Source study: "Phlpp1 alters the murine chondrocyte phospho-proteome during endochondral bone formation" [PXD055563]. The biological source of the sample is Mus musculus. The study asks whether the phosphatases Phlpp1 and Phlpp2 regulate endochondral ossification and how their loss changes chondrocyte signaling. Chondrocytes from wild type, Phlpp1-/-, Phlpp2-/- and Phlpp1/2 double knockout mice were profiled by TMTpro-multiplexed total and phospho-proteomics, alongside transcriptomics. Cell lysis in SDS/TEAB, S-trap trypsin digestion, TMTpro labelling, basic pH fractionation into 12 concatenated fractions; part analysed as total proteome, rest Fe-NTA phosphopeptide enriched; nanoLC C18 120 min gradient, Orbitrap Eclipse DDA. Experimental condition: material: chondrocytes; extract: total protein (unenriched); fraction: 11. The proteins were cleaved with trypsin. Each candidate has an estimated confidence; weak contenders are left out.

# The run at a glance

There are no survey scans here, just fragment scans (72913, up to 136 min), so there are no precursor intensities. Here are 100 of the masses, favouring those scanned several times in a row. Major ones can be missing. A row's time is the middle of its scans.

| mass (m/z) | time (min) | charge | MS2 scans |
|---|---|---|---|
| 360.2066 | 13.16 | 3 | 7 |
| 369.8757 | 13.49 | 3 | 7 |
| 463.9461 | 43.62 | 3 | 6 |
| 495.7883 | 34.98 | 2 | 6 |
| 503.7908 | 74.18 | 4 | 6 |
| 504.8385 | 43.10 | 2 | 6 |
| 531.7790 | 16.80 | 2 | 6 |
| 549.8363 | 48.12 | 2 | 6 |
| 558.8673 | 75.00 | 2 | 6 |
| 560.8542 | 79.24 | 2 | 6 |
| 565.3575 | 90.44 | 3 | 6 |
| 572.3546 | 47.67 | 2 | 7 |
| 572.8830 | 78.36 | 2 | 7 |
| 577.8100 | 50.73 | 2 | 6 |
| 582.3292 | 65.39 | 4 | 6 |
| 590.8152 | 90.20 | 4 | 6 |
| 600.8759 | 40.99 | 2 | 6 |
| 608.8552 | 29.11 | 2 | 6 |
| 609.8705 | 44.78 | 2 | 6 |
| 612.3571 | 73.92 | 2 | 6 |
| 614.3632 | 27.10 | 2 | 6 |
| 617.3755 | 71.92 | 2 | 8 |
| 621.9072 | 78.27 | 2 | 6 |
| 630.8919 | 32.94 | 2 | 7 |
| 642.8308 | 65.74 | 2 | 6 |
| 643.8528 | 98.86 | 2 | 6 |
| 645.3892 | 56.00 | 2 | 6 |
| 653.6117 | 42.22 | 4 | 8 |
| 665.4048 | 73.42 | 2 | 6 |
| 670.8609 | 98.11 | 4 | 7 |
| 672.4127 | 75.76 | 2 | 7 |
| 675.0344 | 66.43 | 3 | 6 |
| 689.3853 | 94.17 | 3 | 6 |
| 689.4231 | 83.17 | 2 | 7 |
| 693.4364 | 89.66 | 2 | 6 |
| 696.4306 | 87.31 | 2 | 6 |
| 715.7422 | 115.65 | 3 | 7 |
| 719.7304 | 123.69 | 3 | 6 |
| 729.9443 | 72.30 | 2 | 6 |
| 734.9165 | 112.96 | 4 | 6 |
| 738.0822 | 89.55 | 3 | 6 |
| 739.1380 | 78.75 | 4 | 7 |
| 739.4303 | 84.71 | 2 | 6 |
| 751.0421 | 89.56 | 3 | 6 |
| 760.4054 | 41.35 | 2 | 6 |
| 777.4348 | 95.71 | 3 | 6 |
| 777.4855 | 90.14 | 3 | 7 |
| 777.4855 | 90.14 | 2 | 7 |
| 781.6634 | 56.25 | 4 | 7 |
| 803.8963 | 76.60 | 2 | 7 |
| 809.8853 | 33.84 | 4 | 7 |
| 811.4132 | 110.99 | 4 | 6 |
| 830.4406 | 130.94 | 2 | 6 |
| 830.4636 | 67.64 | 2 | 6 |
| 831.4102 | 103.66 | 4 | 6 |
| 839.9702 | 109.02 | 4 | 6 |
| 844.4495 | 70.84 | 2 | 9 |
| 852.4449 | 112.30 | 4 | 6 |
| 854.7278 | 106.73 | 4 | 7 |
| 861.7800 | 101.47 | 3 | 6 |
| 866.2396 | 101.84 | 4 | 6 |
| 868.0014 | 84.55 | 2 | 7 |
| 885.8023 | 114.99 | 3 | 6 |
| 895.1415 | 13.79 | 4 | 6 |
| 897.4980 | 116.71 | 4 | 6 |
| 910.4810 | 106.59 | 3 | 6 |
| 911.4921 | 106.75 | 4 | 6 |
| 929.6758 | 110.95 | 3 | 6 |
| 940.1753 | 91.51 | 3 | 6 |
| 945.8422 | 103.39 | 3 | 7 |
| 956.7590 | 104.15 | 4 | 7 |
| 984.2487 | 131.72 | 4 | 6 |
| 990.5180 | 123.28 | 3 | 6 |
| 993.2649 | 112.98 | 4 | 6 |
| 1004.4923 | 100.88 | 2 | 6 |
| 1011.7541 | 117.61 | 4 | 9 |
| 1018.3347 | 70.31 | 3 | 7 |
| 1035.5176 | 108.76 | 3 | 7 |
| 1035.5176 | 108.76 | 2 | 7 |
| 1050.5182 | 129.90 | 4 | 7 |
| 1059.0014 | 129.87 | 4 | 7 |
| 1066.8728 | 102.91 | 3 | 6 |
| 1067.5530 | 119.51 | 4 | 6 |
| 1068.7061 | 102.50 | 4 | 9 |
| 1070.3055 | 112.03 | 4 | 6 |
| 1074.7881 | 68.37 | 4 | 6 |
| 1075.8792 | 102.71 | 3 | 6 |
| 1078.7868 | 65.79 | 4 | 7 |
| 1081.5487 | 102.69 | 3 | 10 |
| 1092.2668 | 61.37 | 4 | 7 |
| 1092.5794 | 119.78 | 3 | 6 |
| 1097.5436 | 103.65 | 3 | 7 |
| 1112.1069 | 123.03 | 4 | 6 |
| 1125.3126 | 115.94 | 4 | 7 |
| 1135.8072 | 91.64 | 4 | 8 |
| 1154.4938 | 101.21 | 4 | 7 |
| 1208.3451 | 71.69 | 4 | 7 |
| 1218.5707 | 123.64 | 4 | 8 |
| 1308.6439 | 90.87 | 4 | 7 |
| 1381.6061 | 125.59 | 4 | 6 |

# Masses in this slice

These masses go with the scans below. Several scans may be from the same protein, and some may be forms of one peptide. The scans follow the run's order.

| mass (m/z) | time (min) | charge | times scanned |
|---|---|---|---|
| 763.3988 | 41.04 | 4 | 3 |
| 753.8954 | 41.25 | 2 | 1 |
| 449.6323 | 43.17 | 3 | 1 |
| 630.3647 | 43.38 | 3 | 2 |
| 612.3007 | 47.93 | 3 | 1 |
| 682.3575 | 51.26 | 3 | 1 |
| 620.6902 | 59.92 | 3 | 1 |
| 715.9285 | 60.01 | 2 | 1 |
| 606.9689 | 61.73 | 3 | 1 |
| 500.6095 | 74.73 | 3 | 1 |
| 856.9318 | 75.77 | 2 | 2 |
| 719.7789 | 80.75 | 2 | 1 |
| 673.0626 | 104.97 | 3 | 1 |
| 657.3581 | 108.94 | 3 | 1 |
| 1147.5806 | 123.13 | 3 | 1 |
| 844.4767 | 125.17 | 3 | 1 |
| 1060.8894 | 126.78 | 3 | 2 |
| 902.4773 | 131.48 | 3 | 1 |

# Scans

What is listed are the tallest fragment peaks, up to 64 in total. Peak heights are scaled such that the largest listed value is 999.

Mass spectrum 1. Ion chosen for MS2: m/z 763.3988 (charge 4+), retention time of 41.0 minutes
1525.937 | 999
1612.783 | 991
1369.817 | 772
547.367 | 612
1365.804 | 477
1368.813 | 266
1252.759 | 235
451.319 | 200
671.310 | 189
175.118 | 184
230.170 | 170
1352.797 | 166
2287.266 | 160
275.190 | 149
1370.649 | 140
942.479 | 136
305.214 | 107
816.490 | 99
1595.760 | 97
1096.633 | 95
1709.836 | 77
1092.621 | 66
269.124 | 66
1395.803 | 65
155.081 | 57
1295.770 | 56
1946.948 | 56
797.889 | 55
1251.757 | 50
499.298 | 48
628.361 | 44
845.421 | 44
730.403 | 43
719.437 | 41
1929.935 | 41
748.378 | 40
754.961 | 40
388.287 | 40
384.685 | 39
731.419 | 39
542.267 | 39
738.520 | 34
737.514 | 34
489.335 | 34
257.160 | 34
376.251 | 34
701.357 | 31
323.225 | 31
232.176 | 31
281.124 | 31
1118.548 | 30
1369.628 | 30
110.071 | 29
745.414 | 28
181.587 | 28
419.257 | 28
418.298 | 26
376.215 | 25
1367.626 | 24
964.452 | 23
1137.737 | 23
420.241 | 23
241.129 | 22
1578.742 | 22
Annotation: b14 (1612.783) | y1 (451.319) | b5 (671.310) | cleaved tag (305.214) | y5 (816.490) | b14-NH3 (1595.760) | b15 (1709.836) | int PGN (269.124) | b18-H2O (1946.948) | b14-H2O++ (797.889) | y4 (719.437) | b6++ (384.685) | b4 (542.267)
What it could be:
1) QRQEEPPPGPQRPDPPASAAAGPGNPK(+304.21) (prob. 90%)
Protein: Telomerase RNA component interacting RNase (Trir, Q9D735)

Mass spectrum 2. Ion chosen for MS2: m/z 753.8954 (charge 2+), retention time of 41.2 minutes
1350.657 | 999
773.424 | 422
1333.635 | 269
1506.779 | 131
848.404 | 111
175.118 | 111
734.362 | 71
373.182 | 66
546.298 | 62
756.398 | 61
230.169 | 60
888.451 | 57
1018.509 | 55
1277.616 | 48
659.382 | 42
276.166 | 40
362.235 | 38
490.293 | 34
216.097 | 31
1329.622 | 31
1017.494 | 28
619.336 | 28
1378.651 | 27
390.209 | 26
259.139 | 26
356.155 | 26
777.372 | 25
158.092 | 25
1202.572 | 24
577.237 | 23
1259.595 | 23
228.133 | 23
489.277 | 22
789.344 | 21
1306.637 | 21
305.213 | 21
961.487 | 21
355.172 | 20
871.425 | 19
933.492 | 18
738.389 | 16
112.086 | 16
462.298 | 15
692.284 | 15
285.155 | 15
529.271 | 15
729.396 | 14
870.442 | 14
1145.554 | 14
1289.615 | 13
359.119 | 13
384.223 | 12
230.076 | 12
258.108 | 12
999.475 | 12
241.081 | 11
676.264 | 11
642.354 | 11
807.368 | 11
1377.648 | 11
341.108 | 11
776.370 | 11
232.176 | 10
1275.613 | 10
Annotation: y7 (773.424) | precursor (1506.779) | b5 (848.404) | y1 (175.118) | b4 (734.362) | y3-NH3 (373.182) | y5 (546.298) | y7-NH3 (756.398) | y8 (888.451) | b7 (1018.509) | y6 (659.382) | y2 (276.166) | b1 (362.235) | b2 (490.293) | int NT (216.097) | y9 (1017.494) | b3 (619.336) | y3 (390.209) | y2-NH3 (259.139) | y1-NH3 (158.092) | int NI (228.133) | y4 (489.277) | cleaved tag (305.213) | b6 (961.487) | y8-NH3 (871.425) | a6 (933.492) | imm(R-NH3) (112.086) | a2 (462.298) | int NIG (285.155) | y5-NH3 (529.271) | y8-H2O (870.442) | y10 (1145.554) | int EDN (359.119) | int NIGV (384.223) | int DN (230.076) | int QE (258.108) | y9-H2O (999.475) | y6-NH3 (642.354) | int EDN-H2O (341.108)
What it could be:
1) (+304.21)-GQEDNIGVNTR (prob. 99%)
Protein: TRPM8 channel-associated factor 2 (Tcaf2, Q921K8)

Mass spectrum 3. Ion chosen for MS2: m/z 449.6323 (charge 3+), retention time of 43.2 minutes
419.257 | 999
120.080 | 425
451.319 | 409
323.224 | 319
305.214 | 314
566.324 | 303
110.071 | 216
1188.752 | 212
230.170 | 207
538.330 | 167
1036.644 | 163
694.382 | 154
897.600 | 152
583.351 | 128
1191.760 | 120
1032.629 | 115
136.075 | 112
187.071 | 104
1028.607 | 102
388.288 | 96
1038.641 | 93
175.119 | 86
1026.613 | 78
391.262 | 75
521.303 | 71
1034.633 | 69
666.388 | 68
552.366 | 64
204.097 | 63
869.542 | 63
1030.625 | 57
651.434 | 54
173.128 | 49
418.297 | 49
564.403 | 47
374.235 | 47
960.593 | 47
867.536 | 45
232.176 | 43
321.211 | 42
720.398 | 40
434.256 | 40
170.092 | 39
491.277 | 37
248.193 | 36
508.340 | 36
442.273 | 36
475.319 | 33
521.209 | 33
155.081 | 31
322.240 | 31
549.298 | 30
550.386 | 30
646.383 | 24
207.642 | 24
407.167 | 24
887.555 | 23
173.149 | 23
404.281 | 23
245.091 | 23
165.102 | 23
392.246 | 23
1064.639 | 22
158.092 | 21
Annotation: none
What it could be: not identified

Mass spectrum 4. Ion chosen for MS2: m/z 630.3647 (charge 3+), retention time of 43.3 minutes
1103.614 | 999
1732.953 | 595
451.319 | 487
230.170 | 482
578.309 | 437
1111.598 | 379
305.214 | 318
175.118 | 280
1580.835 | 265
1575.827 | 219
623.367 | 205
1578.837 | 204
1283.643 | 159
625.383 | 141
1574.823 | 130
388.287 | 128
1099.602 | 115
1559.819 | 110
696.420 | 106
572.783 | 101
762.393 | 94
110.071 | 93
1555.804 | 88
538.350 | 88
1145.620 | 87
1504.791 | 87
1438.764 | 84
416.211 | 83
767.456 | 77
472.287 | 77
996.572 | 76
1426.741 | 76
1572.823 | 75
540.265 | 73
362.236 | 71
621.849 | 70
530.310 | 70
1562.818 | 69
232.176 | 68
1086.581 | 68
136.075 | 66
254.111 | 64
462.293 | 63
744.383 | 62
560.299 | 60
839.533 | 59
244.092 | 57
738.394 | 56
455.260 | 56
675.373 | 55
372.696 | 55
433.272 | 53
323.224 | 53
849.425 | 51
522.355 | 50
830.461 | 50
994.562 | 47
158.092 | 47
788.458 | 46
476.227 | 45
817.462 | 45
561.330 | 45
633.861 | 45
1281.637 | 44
Annotation: y1 (451.319) | cleaved tag (305.214) | y3 (623.367) | b8 (1438.764) | b1 (362.236) | b3++ (462.293) | y4 (738.394) | y5-H2O (849.425) | b6++ (633.861)
What it could be:
1) (+304.21)-GK(+304.21)EVEDGDK(+304.21) (prob. 85%)
Protein: Cullin-4A (Cul4a, Q3TCH7)

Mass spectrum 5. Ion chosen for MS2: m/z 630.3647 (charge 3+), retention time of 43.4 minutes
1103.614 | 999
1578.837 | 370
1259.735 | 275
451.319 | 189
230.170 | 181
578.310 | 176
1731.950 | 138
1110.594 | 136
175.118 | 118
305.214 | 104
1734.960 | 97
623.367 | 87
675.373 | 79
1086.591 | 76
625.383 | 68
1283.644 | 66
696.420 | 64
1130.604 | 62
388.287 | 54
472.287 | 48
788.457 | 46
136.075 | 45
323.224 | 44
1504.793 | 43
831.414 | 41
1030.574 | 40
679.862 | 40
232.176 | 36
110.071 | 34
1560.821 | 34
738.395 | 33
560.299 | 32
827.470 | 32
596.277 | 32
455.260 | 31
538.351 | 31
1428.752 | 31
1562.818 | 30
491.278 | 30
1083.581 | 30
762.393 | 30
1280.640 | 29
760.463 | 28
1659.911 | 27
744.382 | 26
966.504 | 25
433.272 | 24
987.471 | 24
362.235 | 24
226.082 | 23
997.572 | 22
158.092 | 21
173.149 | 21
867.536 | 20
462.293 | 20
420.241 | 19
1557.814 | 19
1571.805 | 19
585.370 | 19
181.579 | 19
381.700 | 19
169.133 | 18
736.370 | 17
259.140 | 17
Same precursor as scan 4 and at about the same time. The peaks in common include scan 4's b1, b3++, y1, y3 and y4.
Annotation: y1 (451.319) | cleaved tag (305.214) | y3 (623.367) | y4 (738.395) | y6 (966.504) | b1 (362.235) | b3++ (462.293)
What it could be:
1) (+304.21)-GK(+304.21)EVEDGDK(+304.21) (prob. 90%)
Protein: Cullin-4A (Cul4a, Q3TCH7)
Probable co-eluting peptide: (+304.21)-QQNLPVTR/2 at m/z 630.37, with y1 (175.118) | y4 (472.287) | y5 (585.370) | b3 (675.373) | b4 (788.457) | y7 (827.470)

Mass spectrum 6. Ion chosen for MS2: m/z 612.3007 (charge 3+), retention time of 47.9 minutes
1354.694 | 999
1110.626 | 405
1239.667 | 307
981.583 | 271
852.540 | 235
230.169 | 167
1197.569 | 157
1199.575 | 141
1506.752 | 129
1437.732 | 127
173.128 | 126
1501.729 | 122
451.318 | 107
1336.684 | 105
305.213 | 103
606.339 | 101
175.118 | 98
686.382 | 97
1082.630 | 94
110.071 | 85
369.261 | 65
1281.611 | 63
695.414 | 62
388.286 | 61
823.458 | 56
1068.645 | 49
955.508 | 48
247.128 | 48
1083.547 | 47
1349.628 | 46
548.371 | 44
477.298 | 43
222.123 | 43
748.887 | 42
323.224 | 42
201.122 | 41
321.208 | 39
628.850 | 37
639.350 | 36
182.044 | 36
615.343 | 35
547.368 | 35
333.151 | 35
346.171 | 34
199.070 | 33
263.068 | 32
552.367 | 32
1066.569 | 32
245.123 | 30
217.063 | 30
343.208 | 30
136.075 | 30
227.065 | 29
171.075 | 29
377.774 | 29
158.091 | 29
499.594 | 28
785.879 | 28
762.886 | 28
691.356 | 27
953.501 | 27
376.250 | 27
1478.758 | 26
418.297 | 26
Annotation: b6 (1354.694) | b4 (1110.626) | b5 (1239.667) | b3 (981.583) | b2 (852.540) | b7-CH4SO (1437.732) | int SL-CO (173.128) | b7 (1501.729) | b6-H2O (1336.684) | cleaved tag (305.213) | a4 (1082.630) | b1++ (369.261) | y2 (247.128) | int SL (201.122) | int DM(+15.99) (263.068) | b8-H2O++ (785.879)
What it could be:
1) (+304.21)-K(+304.21)DEEEDM(+15.99)SLD (prob. 99%)
Protein: Proteasomal ubiquitin receptor ADRM1 (Adrm1, Q9JKV1)

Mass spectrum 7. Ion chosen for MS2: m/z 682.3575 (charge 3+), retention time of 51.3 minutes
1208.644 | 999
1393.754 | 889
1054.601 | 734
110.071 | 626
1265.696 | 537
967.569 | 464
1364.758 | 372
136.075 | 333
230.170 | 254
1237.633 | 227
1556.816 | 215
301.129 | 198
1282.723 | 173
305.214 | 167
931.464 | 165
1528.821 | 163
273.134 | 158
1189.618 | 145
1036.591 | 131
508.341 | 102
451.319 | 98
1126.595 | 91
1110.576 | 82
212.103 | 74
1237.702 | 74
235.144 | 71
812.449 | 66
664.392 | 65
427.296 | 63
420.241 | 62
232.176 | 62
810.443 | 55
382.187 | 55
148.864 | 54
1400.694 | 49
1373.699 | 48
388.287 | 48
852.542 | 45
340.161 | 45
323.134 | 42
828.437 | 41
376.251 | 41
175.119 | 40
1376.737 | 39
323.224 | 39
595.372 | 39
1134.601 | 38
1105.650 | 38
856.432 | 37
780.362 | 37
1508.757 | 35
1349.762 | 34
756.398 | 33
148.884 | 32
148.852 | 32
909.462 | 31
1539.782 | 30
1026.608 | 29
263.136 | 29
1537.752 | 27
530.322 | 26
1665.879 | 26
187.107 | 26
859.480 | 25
Annotation: b7 (1393.754) | b4 (1054.601) | imm(H) (110.071) | b6 (1265.696) | b3 (967.569) | imm(Y) (136.075) | b8 (1556.816) | int YH (301.129) | cleaved tag (305.214) | a8 (1528.821) | int YH-CO (273.134) | b4-H2O (1036.591) | int PN (212.103) | a6 (1237.702) | int YV-CO (235.144) | b1 (420.241) | b2 (852.542) | int PNQ (340.161) | b7-NH3 (1376.737) | y6 (780.362) | b8-NH3 (1539.782) | a4 (1026.608) | int YV (263.136)
What it could be:
1) (+304.21)-DK(+304.21)DSPNQYHYVA (prob. 99%)
Protein: Cullin-4A (Cul4a, Q3TCH7)

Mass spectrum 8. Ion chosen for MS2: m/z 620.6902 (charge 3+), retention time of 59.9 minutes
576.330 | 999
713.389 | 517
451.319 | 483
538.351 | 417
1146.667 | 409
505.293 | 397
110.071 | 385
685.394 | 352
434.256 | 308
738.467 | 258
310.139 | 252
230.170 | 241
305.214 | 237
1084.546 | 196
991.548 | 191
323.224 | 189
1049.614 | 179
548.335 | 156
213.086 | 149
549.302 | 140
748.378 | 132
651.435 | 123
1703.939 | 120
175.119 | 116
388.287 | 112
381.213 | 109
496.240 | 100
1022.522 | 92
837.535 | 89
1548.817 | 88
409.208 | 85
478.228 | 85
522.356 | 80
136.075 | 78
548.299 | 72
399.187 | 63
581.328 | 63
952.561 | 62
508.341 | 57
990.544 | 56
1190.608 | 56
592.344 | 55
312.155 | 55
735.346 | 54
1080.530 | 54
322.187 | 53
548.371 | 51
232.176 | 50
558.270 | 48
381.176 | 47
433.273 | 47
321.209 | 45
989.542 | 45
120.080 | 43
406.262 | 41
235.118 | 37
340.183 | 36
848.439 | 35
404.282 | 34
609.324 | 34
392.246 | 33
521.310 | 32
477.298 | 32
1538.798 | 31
Annotation: b3 (576.330) | b4 (713.389) | y1 (451.319) | y2 (538.351) | y8 (1146.667) | b2 (505.293) | imm(H) (110.071) | a4 (685.394) | b1 (434.256) | y4 (738.467) | int PPD (310.139) | cleaved tag (305.214) | y7 (1049.614) | a3 (548.335) | int PD (213.086) | y3 (651.435) | int PPDVS (496.240) | b7 (1022.522) | y5 (837.535) | int PPDV (409.208) | int PDVS (399.187) | y6 (952.561) | b9-H2O (1190.608) | int PDV (312.155) | a1 (406.262) | int HP (235.118) | int PPDVSI (609.324) | a2 (477.298)
What it could be:
1) (+304.21)-EAAHPPDVSISK(+304.21) with an M+1 precursor (prob. 99%)
Protein: Transforming acidic coiled-coil-containing protein 2 (Tacc2, Q9JJG0)

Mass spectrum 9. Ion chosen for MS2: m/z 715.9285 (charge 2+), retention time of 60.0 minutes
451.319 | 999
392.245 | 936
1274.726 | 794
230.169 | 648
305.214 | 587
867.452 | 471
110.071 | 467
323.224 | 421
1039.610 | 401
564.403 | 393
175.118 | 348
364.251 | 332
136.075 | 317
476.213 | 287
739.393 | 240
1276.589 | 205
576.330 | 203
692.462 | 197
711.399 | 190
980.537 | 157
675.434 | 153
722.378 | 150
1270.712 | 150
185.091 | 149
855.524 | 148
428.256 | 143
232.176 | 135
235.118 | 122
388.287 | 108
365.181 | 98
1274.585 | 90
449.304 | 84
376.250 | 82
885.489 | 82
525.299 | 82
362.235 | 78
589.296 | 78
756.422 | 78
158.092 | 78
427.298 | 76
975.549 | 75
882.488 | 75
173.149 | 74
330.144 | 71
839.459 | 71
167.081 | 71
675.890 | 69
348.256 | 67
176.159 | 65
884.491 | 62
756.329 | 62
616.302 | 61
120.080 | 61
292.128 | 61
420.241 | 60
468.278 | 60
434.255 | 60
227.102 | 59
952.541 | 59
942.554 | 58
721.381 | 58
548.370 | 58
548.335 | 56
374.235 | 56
Annotation: y1 (451.319) | b1 (392.245) | cleaved tag (305.214) | b5 (867.452) | y6 (1039.610) | y2 (564.403) | a1 (364.251) | imm(Y) (136.075) | int PSYQ (476.213) | b4 (739.393) | b3 (576.330) | y3 (692.462) | a4 (711.399) | b6 (980.537) | y3-NH3 (675.434) | int PS (185.091) | y4 (855.524) | int PSYQI (589.296) | a5 (839.459) | int PS-H2O (167.081) | int YQ (292.128) | a6 (952.541) | y5 (942.554) | b4-H2O (721.381) | a3 (548.335)
What it could be:
1) (+304.21)-SPSYQIK(+304.21) (prob. 99%)
Protein: Anaphase-promoting complex subunit 1 (Anapc1, P53995)

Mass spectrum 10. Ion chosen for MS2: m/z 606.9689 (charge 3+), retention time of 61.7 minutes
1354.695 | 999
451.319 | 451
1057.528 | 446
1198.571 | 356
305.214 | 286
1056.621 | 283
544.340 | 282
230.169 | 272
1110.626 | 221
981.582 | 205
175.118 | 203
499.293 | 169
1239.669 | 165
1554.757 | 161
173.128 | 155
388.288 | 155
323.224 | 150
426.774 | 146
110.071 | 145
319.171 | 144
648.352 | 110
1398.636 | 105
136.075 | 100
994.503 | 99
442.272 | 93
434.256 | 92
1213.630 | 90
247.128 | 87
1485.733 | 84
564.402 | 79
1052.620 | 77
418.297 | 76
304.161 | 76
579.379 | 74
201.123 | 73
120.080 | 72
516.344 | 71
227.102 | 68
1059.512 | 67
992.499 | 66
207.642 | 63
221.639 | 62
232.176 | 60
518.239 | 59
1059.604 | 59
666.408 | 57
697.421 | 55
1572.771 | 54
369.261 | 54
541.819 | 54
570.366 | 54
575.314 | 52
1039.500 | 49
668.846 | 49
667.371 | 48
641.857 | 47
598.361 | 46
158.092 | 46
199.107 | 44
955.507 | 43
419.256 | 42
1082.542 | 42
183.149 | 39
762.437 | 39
Relative to scan 6, the neutral mass is about 16.00 Da lighter. The peaks in common include scan 6's b1++, b3, b4, b5, b6 and y2. Moved by the same mass: scan 6's b7 to 1485.733.
Annotation: b6 (1354.695) | cleaved tag (305.214) | b4 (1110.626) | b3 (981.582) | b5 (1239.669) | b8-H2O (1554.757) | b2++ (426.774) | y2 (247.128) | b7 (1485.733) | b8 (1572.771) | b1++ (369.261) | b6-H2O++ (668.846)
What it could be:
1) (+304.21)-K(+304.21)DEEEDMSLD (prob. 99%)
Protein: Proteasomal ubiquitin receptor ADRM1 (Adrm1, Q9JKV1)

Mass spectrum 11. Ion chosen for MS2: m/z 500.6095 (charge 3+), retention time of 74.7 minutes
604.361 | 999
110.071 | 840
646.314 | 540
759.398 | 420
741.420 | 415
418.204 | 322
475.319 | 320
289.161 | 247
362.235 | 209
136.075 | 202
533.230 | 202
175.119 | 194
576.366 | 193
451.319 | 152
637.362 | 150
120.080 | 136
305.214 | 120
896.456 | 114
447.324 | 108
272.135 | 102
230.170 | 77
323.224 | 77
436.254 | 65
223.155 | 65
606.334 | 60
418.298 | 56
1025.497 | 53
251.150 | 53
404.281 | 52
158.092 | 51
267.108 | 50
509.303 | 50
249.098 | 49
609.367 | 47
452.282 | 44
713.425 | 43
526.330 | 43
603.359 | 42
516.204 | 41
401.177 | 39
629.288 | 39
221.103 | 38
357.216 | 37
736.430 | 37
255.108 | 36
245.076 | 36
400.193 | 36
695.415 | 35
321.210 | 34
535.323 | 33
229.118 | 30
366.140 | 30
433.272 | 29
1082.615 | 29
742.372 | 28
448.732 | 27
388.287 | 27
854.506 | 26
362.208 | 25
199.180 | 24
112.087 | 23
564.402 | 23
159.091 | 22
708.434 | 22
Annotation: b3 (604.361) | imm(H) (110.071) | y5 (646.314) | y6 (759.398) | b4 (741.420) | y3 (418.204) | b2 (475.319) | y2 (289.161) | b1 (362.235) | y4 (533.230) | y1 (175.119) | a3 (576.366) | cleaved tag (305.214) | y7 (896.456) | a2 (447.324) | y2-NH3 (272.135) | int HL-CO (223.155) | b8++ (606.334) | y8 (1025.497) | int HL (251.150) | y1-NH3 (158.092) | int EH (267.108) | int EH-H2O (249.098) | a4 (713.425) | y4-NH3 (516.204) | y3-NH3 (401.177) | y5-NH3 (629.288) | int DE (245.076) | y3-H2O (400.193) | int LD (229.118) | b7 (1082.615) | y6-NH3 (742.372) | y7++ (448.732) | b5 (854.506) | b4-H2O++ (362.208) | imm(R-NH3) (112.087)
What it could be:
1) (+304.21)-GLEHLLDENR (prob. 99%)
Protein: Cullin-4A (Cul4a, Q3TCH7)

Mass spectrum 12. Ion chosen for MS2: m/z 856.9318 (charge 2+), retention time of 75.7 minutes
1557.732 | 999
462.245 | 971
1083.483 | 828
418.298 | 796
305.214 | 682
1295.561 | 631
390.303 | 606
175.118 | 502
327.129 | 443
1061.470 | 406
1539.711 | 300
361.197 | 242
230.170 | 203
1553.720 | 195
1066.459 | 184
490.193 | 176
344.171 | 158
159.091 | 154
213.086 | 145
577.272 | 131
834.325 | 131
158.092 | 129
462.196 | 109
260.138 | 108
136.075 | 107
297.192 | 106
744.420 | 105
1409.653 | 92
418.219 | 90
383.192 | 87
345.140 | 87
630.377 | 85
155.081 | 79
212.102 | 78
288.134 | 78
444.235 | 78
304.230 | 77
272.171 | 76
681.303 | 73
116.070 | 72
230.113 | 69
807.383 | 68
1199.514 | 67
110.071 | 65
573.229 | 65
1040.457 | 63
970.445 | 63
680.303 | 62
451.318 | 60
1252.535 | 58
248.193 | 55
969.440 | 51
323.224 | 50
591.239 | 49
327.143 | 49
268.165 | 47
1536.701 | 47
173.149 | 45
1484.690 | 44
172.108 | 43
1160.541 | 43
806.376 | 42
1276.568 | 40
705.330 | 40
Annotation: y3 (462.245) | y8 (1083.483) | b1 (418.298) | cleaved tag (305.214) | y10 (1295.561) | a1 (390.303) | y1 (175.118) | int PDN (327.129) | y2 (361.197) | y8-NH3 (1066.459) | int PDNY (490.193) | y2-NH3 (344.171) | imm(W) (159.091) | int PD (213.086) | y4 (577.272) | y1-NH3 (158.092) | int TW-CO (260.138) | imm(Y) (136.075) | b4 (744.420) | int TQD (345.140) | b3 (630.377) | int TQ-H2O (212.102) | int TW (288.134) | y3-H2O (444.235) | int TQ (230.113) | y7 (969.440) | int PDNYT (591.239) | y6 (806.376) | y5 (705.330)
What it could be:
1) (+304.21)-LPDNYTQDTWR (prob. 99%)
Protein: Cullin-4A (Cul4a, Q3TCH7)

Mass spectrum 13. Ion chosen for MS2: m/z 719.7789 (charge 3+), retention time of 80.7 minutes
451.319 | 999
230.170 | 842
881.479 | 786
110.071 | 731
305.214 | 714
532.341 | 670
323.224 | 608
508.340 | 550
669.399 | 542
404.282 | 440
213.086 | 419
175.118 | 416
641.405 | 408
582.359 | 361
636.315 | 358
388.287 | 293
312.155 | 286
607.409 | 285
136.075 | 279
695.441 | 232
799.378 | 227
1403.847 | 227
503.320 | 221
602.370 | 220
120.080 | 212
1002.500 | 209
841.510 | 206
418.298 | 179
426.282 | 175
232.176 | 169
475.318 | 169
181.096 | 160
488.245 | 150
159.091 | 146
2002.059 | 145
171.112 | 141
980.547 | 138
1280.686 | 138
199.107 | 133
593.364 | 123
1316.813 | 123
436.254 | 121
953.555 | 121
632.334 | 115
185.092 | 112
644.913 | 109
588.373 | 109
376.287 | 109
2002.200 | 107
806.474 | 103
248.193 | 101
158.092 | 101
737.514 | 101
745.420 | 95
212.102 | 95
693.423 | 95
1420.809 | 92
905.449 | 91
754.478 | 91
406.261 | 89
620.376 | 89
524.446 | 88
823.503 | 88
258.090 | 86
Annotation: y1 (451.319) | cleaved tag (305.214) | y2 (508.340) | y3 (607.409) | b9 (1403.847) | b5++ (503.320) | b7++ (602.370) | imm(F) (120.080) | y5 (841.510) | b3++ (426.282) | b7-H2O++ (593.364) | b8 (1316.813) | b1 (737.514) | int GGP (212.102) | b9-H2O++ (693.423) | y12 (1420.809) | y4 (754.478) | y5-H2O (823.503)
What it could be:
1) (+304.21)-K(+304.21)GGPGPTLSFVGK(+304.21) (prob. 99%)
Protein: Telomerase RNA component interacting RNase (Trir, Q9D735)
Probable co-eluting peptide: (+304.21)-TDDYLDQPC(+57.02)LETINR/3 at m/z 719.69, with y1 (175.118) | y5 (632.334) | b3 (636.315) | y6 (745.420) | b4 (799.378) | y7 (905.449) | y8 (1002.500)

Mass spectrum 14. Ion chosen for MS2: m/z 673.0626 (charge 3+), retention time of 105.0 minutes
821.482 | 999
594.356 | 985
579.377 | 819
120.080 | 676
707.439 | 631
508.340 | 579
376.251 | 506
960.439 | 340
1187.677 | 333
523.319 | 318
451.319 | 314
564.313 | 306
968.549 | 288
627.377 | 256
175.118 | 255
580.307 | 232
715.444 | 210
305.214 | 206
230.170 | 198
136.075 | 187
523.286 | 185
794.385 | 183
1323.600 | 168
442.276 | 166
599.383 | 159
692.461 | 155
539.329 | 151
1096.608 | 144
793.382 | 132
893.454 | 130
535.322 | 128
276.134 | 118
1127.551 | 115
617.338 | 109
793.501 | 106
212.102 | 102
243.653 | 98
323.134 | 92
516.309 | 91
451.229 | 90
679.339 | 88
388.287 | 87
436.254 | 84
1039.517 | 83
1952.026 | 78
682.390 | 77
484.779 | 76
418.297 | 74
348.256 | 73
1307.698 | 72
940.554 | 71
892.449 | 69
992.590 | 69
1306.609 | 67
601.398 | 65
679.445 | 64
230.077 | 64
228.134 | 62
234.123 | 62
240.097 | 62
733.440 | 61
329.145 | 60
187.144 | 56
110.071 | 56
Annotation: b5 (821.482) | b3 (594.356) | y3 (579.377) | imm(F) (120.080) | b4 (707.439) | y2 (508.340) | b1 (376.251) | b2 (523.319) | y1 (451.319) | b6 (968.549) | cleaved tag (305.214) | y4 (692.461) | b7 (1096.608) | int FQ (276.134) | y5 (793.501) | y7-H2O++ (516.309) | a1 (348.256) | b9-H2O (1307.698) | a6 (940.554) | a4 (679.445) | int LN (228.134)
What it could be:
1) (+304.21)-AFALNFQQTIAGK(+304.21) (prob. 99%)
Protein: Microsomal triglyceride transfer protein large subunit (Mttp, O08601)

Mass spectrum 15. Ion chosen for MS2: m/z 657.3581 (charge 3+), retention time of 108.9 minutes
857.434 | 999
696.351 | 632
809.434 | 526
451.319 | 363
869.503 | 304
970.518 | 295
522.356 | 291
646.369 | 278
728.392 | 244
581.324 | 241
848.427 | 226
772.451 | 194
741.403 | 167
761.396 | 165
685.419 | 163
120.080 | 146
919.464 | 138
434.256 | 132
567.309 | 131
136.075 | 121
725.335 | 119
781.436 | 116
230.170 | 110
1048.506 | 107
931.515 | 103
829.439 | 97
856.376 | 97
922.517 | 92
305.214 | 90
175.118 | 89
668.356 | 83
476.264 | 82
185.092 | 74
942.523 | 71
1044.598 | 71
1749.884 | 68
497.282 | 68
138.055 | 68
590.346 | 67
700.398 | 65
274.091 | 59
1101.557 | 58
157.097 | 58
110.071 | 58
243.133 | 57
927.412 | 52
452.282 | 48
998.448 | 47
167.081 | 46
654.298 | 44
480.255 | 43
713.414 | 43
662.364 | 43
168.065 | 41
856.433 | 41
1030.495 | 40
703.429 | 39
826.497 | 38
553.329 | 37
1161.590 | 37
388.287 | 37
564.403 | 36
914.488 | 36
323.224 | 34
Annotation: b4 (857.434) | y1 (451.319) | y5 (869.503) | b5 (970.518) | y2 (522.356) | b3 (728.392) | b2 (581.324) | y4 (772.451) | y3 (685.419) | imm(F) (120.080) | b1 (434.256) | imm(Y) (136.075) | a4 (829.439) | cleaved tag (305.214) | int PS (185.092) | a5 (942.523) | a3 (700.398) | b6 (1101.557) | int PS-CO (157.097) | int EI (243.133) | int PS-H2O (167.081) | a2 (553.329)
What it could be:
1) (+304.21)-EFFEIMPSYAK(+304.21) (prob. 99%)
Protein: Propionyl-CoA carboxylase beta chain, mitochondrial (Pccb, Q99MN9)
Probable co-eluting peptide: (+304.21)-FDEILEASDGIMVAR/3 at m/z 657.35, with y1 (175.118) | y4 (476.264) | b2 (567.309) | y6 (646.369) | b3 (696.351) | y7 (761.396) | b4 (809.434) | y8 (848.427) | y9 (919.464) | b5 (922.517) | y10 (1048.506) | y11 (1161.590)

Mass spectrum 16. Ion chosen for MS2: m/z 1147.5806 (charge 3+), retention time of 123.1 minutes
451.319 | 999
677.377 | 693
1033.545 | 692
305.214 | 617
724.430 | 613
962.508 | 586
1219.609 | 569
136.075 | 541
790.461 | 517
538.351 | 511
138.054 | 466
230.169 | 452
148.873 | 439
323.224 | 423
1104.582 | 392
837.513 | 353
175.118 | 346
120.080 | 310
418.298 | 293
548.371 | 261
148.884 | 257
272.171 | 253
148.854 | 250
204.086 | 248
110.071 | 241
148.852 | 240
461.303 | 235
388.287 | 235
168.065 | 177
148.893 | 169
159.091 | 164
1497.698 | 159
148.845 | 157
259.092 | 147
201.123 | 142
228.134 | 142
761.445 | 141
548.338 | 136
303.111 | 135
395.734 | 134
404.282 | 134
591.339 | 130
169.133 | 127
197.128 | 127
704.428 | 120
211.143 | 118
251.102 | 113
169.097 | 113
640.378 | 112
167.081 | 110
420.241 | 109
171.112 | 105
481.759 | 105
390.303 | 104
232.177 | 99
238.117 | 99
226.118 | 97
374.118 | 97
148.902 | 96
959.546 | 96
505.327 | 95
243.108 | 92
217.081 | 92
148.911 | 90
Annotation: y1 (451.319) | b4 (677.377) | b8 (1033.545) | cleaved tag (305.214) | y3 (724.430) | b7 (962.508) | b10 (1219.609) | imm(Y) (136.075) | b5 (790.461) | y2 (538.351) | b9 (1104.582) | y4 (837.513) | b2 (461.303) | imm(W) (159.091) | b12 (1497.698) | int EE (259.092) | int VAG (228.134) | b3 (548.338) | int GNM (303.111) | y7++ (591.339) | int IG (171.112) | int DEE (374.118) | int AGN (243.108) | int SE (217.081)
What it could be:
1) (+304.21)-GVSEIGDAADYDEELYVAGNMVIWSK(+304.21) with an M+1 precursor (prob. 98%)
Protein: Anaphase-promoting complex subunit 1 (Anapc1, P53995)

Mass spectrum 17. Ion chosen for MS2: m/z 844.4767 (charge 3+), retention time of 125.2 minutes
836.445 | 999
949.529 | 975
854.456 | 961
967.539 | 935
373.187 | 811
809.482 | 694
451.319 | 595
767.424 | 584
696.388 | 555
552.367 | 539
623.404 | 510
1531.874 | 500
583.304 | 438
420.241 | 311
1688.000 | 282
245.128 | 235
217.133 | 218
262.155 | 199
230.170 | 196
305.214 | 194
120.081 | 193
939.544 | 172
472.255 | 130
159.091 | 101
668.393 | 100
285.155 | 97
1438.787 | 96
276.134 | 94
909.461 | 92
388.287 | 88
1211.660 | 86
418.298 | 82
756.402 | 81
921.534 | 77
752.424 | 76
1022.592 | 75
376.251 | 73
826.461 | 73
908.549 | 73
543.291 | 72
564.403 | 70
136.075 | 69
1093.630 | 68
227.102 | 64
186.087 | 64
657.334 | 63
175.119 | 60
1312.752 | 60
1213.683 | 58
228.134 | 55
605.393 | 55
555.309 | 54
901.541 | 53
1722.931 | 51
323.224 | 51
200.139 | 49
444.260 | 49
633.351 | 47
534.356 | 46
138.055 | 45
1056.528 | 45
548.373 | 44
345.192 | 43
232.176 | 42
Annotation: b5-H2O (836.445) | b6-H2O (949.529) | b5 (854.456) | b6 (967.539) | int PFQ (373.187) | y4 (809.482) | y1 (451.319) | b4 (767.424) | b3 (696.388) | y2 (552.367) | y3 (623.404) | b2 (583.304) | b1 (420.241) | int PF (245.128) | int PF-CO (217.133) | cleaved tag (305.214) | imm(F) (120.081) | a6 (939.544) | int PFQV (472.255) | imm(W) (159.091) | a3 (668.393) | int VAN (285.155) | b10 (1438.787) | int FQ (276.134) | b8 (1211.660) | y6 (1022.592) | a5 (826.461) | y5 (908.549) | int PFQVA (543.291) | imm(Y) (136.075) | y7 (1093.630) | int AN (186.087) | int PFQVAN (657.334) | int QV (228.134) | y3-H2O (605.393) | a2 (555.309) | b13 (1722.931) | int QV-CO (200.139) | y2-H2O (534.356)
What it could be:
1) (+304.21)-DYIASLPFQVANVWATK(+304.21) (prob. 99%)
Protein: Anaphase-promoting complex subunit 1 (Anapc1, P53995)

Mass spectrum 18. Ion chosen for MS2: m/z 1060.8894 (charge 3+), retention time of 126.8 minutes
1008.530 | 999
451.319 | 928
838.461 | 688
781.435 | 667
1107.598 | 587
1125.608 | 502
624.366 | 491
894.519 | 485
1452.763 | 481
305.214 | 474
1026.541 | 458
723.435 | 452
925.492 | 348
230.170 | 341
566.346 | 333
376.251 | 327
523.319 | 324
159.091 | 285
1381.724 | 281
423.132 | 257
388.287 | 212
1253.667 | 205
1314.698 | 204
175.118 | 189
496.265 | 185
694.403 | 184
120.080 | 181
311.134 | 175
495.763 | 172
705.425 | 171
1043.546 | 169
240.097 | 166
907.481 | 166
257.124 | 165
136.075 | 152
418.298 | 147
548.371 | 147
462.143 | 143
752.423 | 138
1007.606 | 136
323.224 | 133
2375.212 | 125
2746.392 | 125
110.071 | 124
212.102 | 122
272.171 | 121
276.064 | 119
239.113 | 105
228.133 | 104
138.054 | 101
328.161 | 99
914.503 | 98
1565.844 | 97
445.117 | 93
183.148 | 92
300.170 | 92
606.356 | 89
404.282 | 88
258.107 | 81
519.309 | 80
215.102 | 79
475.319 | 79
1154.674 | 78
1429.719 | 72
Annotation: b7-H2O (1008.530) | y1 (451.319) | b5 (838.461) | y4 (781.435) | b8-H2O (1107.598) | b8 (1125.608) | b3 (624.366) | y5 (894.519) | b11 (1452.763) | cleaved tag (305.214) | b7 (1026.541) | b4 (723.435) | b6 (925.492) | y2 (566.346) | b1 (376.251) | b2 (523.319) | imm(W) (159.091) | b10 (1381.724) | int C(+57.02)DF (423.132) | b9 (1253.667) | y3 (694.403) | imm(F) (120.080) | b4-H2O (705.425) | b6-H2O (907.481) | int QQ (257.124) | int WC(+57.02)D (462.143) | y6 (1007.606) | int C(+57.02)D (276.064) | int VQ (228.133) | int QQA (328.161) | b12 (1565.844) | int LW (300.170) | b3-H2O (606.356) | int VD (215.102) | y7 (1154.674) | y9 (1429.719)
What it could be:
1) (+304.21)-AFTVDSTVQQALWC(+57.02)DFIISQDK(+304.21) (prob. 98%)
Protein: Anaphase-promoting complex subunit 1 (Anapc1, P53995)

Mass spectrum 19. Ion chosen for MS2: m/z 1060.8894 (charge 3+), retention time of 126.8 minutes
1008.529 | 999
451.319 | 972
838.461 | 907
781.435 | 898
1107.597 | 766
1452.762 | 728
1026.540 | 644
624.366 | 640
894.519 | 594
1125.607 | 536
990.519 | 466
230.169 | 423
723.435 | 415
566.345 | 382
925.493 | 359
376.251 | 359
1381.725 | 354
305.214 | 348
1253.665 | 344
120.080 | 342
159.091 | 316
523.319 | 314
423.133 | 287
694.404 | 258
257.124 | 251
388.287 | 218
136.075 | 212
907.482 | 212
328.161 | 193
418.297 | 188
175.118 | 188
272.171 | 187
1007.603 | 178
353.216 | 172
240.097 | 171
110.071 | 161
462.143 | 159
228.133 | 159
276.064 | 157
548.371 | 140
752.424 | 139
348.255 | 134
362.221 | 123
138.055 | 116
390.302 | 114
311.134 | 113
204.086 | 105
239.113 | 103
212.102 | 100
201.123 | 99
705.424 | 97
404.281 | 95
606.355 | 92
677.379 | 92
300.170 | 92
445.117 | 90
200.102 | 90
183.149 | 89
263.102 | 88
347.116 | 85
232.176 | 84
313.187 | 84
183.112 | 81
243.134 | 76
Same precursor as scan 18 and at about the same time. Recurring here: scan 18's b10, b11, y1, y2, y3, y4, y5 and y6.
Annotation: b7-H2O (1008.529) | y1 (451.319) | b5 (838.461) | y4 (781.435) | b8-H2O (1107.597) | b11 (1452.762) | b7 (1026.540) | b3 (624.366) | y5 (894.519) | b8 (1125.607) | b4 (723.435) | y2 (566.345) | b6 (925.493) | b1 (376.251) | b10 (1381.725) | cleaved tag (305.214) | b9 (1253.665) | imm(F) (120.080) | imm(W) (159.091) | b2 (523.319) | int C(+57.02)DF (423.133) | y3 (694.404) | int QQ (257.124) | b6-H2O (907.482) | int QQA (328.161) | y6 (1007.603) | int WC(+57.02)D (462.143) | int VQ (228.133) | int C(+57.02)D (276.064) | a1 (348.255) | int TV (201.123) | b4-H2O (705.424) | b3-H2O (606.355) | y3-NH3 (677.379) | int LW (300.170) | int QA (200.102) | int DF (263.102) | int WC(+57.02) (347.116) | int QAL (313.187) | int TV-H2O (183.112)
What it could be:
1) (+304.21)-AFTVDSTVQQALWC(+57.02)DFIISQDK(+304.21) (prob. 99%)
Protein: Anaphase-promoting complex subunit 1 (Anapc1, P53995)

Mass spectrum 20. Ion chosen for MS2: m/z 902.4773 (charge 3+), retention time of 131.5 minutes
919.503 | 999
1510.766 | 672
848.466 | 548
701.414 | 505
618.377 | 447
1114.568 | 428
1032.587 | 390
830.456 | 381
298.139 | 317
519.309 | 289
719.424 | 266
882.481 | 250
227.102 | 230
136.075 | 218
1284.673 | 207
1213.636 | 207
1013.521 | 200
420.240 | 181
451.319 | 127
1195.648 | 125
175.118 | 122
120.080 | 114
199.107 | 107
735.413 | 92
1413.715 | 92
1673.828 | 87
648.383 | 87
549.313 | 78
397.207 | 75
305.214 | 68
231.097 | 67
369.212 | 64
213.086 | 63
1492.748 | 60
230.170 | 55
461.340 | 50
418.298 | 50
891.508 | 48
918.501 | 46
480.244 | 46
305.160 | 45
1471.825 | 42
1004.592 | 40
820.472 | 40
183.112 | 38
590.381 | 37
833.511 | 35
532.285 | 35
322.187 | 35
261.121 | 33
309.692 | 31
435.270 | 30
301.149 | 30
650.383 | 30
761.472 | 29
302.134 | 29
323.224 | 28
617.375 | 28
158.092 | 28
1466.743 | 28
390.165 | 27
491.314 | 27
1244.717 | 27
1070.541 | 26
Annotation: b6 (919.503) | y13 (1510.766) | b5 (848.466) | b4-H2O (701.414) | b3 (618.377) | y9 (1114.568) | b7 (1032.587) | b5-H2O (830.456) | int PEA (298.139) | b2 (519.309) | b4 (719.424) | y7 (882.481) | int PE (227.102) | imm(Y) (136.075) | y11 (1284.673) | y10 (1213.636) | y8 (1013.521) | b1 (420.240) | b8 (1195.648) | y1 (175.118) | imm(F) (120.080) | int PE-CO (199.107) | y6 (735.413) | y12 (1413.715) | y14 (1673.828) | y5 (648.383) | y4 (549.313) | int PEAV (397.207) | cleaved tag (305.214) | int TE (231.097) | int TE-H2O (213.086) | y13-H2O (1492.748) | a6 (891.508) | y2-NH3 (305.160) | a7 (1004.592) | a5 (820.472) | a3 (590.381) | y4-NH3 (532.285) | y2 (322.187) | int YP (261.121) | y3 (435.270) | int SVN (301.149) | int TEA (302.134) | y1-NH3 (158.092) | int YPE (390.165) | a2 (491.314)
What it could be:
1) (+304.21)-DVVTEAIYPEAVTMFSVNLFR (prob. 99%)
Protein: Serine/threonine-protein phosphatase 2A 56 kDa regulatory subunit (Ppp2r5d, Q7TNL5)

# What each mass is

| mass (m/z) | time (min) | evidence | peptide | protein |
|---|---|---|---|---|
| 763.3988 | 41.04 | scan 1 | QRQEEPPPGPQRPDPPASAAAGPGNPK(+304.21) | Trir |
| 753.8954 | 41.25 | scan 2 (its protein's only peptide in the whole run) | (+304.21)-GQEDNIGVNTR | Tcaf2 (rests on one peptide) |
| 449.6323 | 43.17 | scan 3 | unassigned | - |
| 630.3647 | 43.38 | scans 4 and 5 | (+304.21)-GK(+304.21)EVEDGDK(+304.21) | Cul4a |
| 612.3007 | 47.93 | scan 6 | (+304.21)-K(+304.21)DEEEDM(+15.99)SLD | Adrm1 |
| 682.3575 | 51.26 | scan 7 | (+304.21)-DK(+304.21)DSPNQYHYVA | Cul4a |
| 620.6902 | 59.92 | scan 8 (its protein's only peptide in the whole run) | (+304.21)-EAAHPPDVSISK(+304.21) with an M+1 precursor | Tacc2 (rests on one peptide) |
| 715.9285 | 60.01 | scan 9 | (+304.21)-SPSYQIK(+304.21) | Anapc1 |
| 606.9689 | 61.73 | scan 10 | (+304.21)-K(+304.21)DEEEDMSLD | Adrm1 |
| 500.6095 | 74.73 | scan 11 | (+304.21)-GLEHLLDENR | Cul4a |
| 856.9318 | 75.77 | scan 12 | (+304.21)-LPDNYTQDTWR | Cul4a |
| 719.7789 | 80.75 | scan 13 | (+304.21)-K(+304.21)GGPGPTLSFVGK(+304.21) | Trir |
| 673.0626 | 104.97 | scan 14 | (+304.21)-AFALNFQQTIAGK(+304.21) | Mttp |
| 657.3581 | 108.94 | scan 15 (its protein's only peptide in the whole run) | (+304.21)-EFFEIMPSYAK(+304.21) | Pccb (rests on one peptide) |
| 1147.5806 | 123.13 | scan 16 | (+304.21)-GVSEIGDAADYDEELYVAGNMVIWSK(+304.21) with an M+1 precursor | Anapc1 |
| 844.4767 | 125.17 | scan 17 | (+304.21)-DYIASLPFQVANVWATK(+304.21) | Anapc1 |
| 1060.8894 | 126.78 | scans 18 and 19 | (+304.21)-AFTVDSTVQQALWC(+57.02)DFIISQDK(+304.21) | Anapc1 |
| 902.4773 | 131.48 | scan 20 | (+304.21)-DVVTEAIYPEAVTMFSVNLFR | Ppp2r5d |

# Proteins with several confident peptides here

- Scans 1 and 13: 2 peptides of Telomerase RNA component interacting RNase (Trir, Q9D735). These scans cover residues 75-101 and 103-115 of its 173 residues.
- Scans 4, 5, 7, 11 and 12: 4 peptides of Cullin-4A (Cul4a, Q3TCH7). These scans cover residues 54-64, 306-315, 645-653 and 748-759 of its 759 residues.
- Scans 9, 16, 17, 18 and 19: 4 peptides of Anaphase-promoting complex subunit 1 (Anapc1, P53995). These scans cover residues 79-104, 116-137, 168-184 and 1347-1353 of its 1944 residues.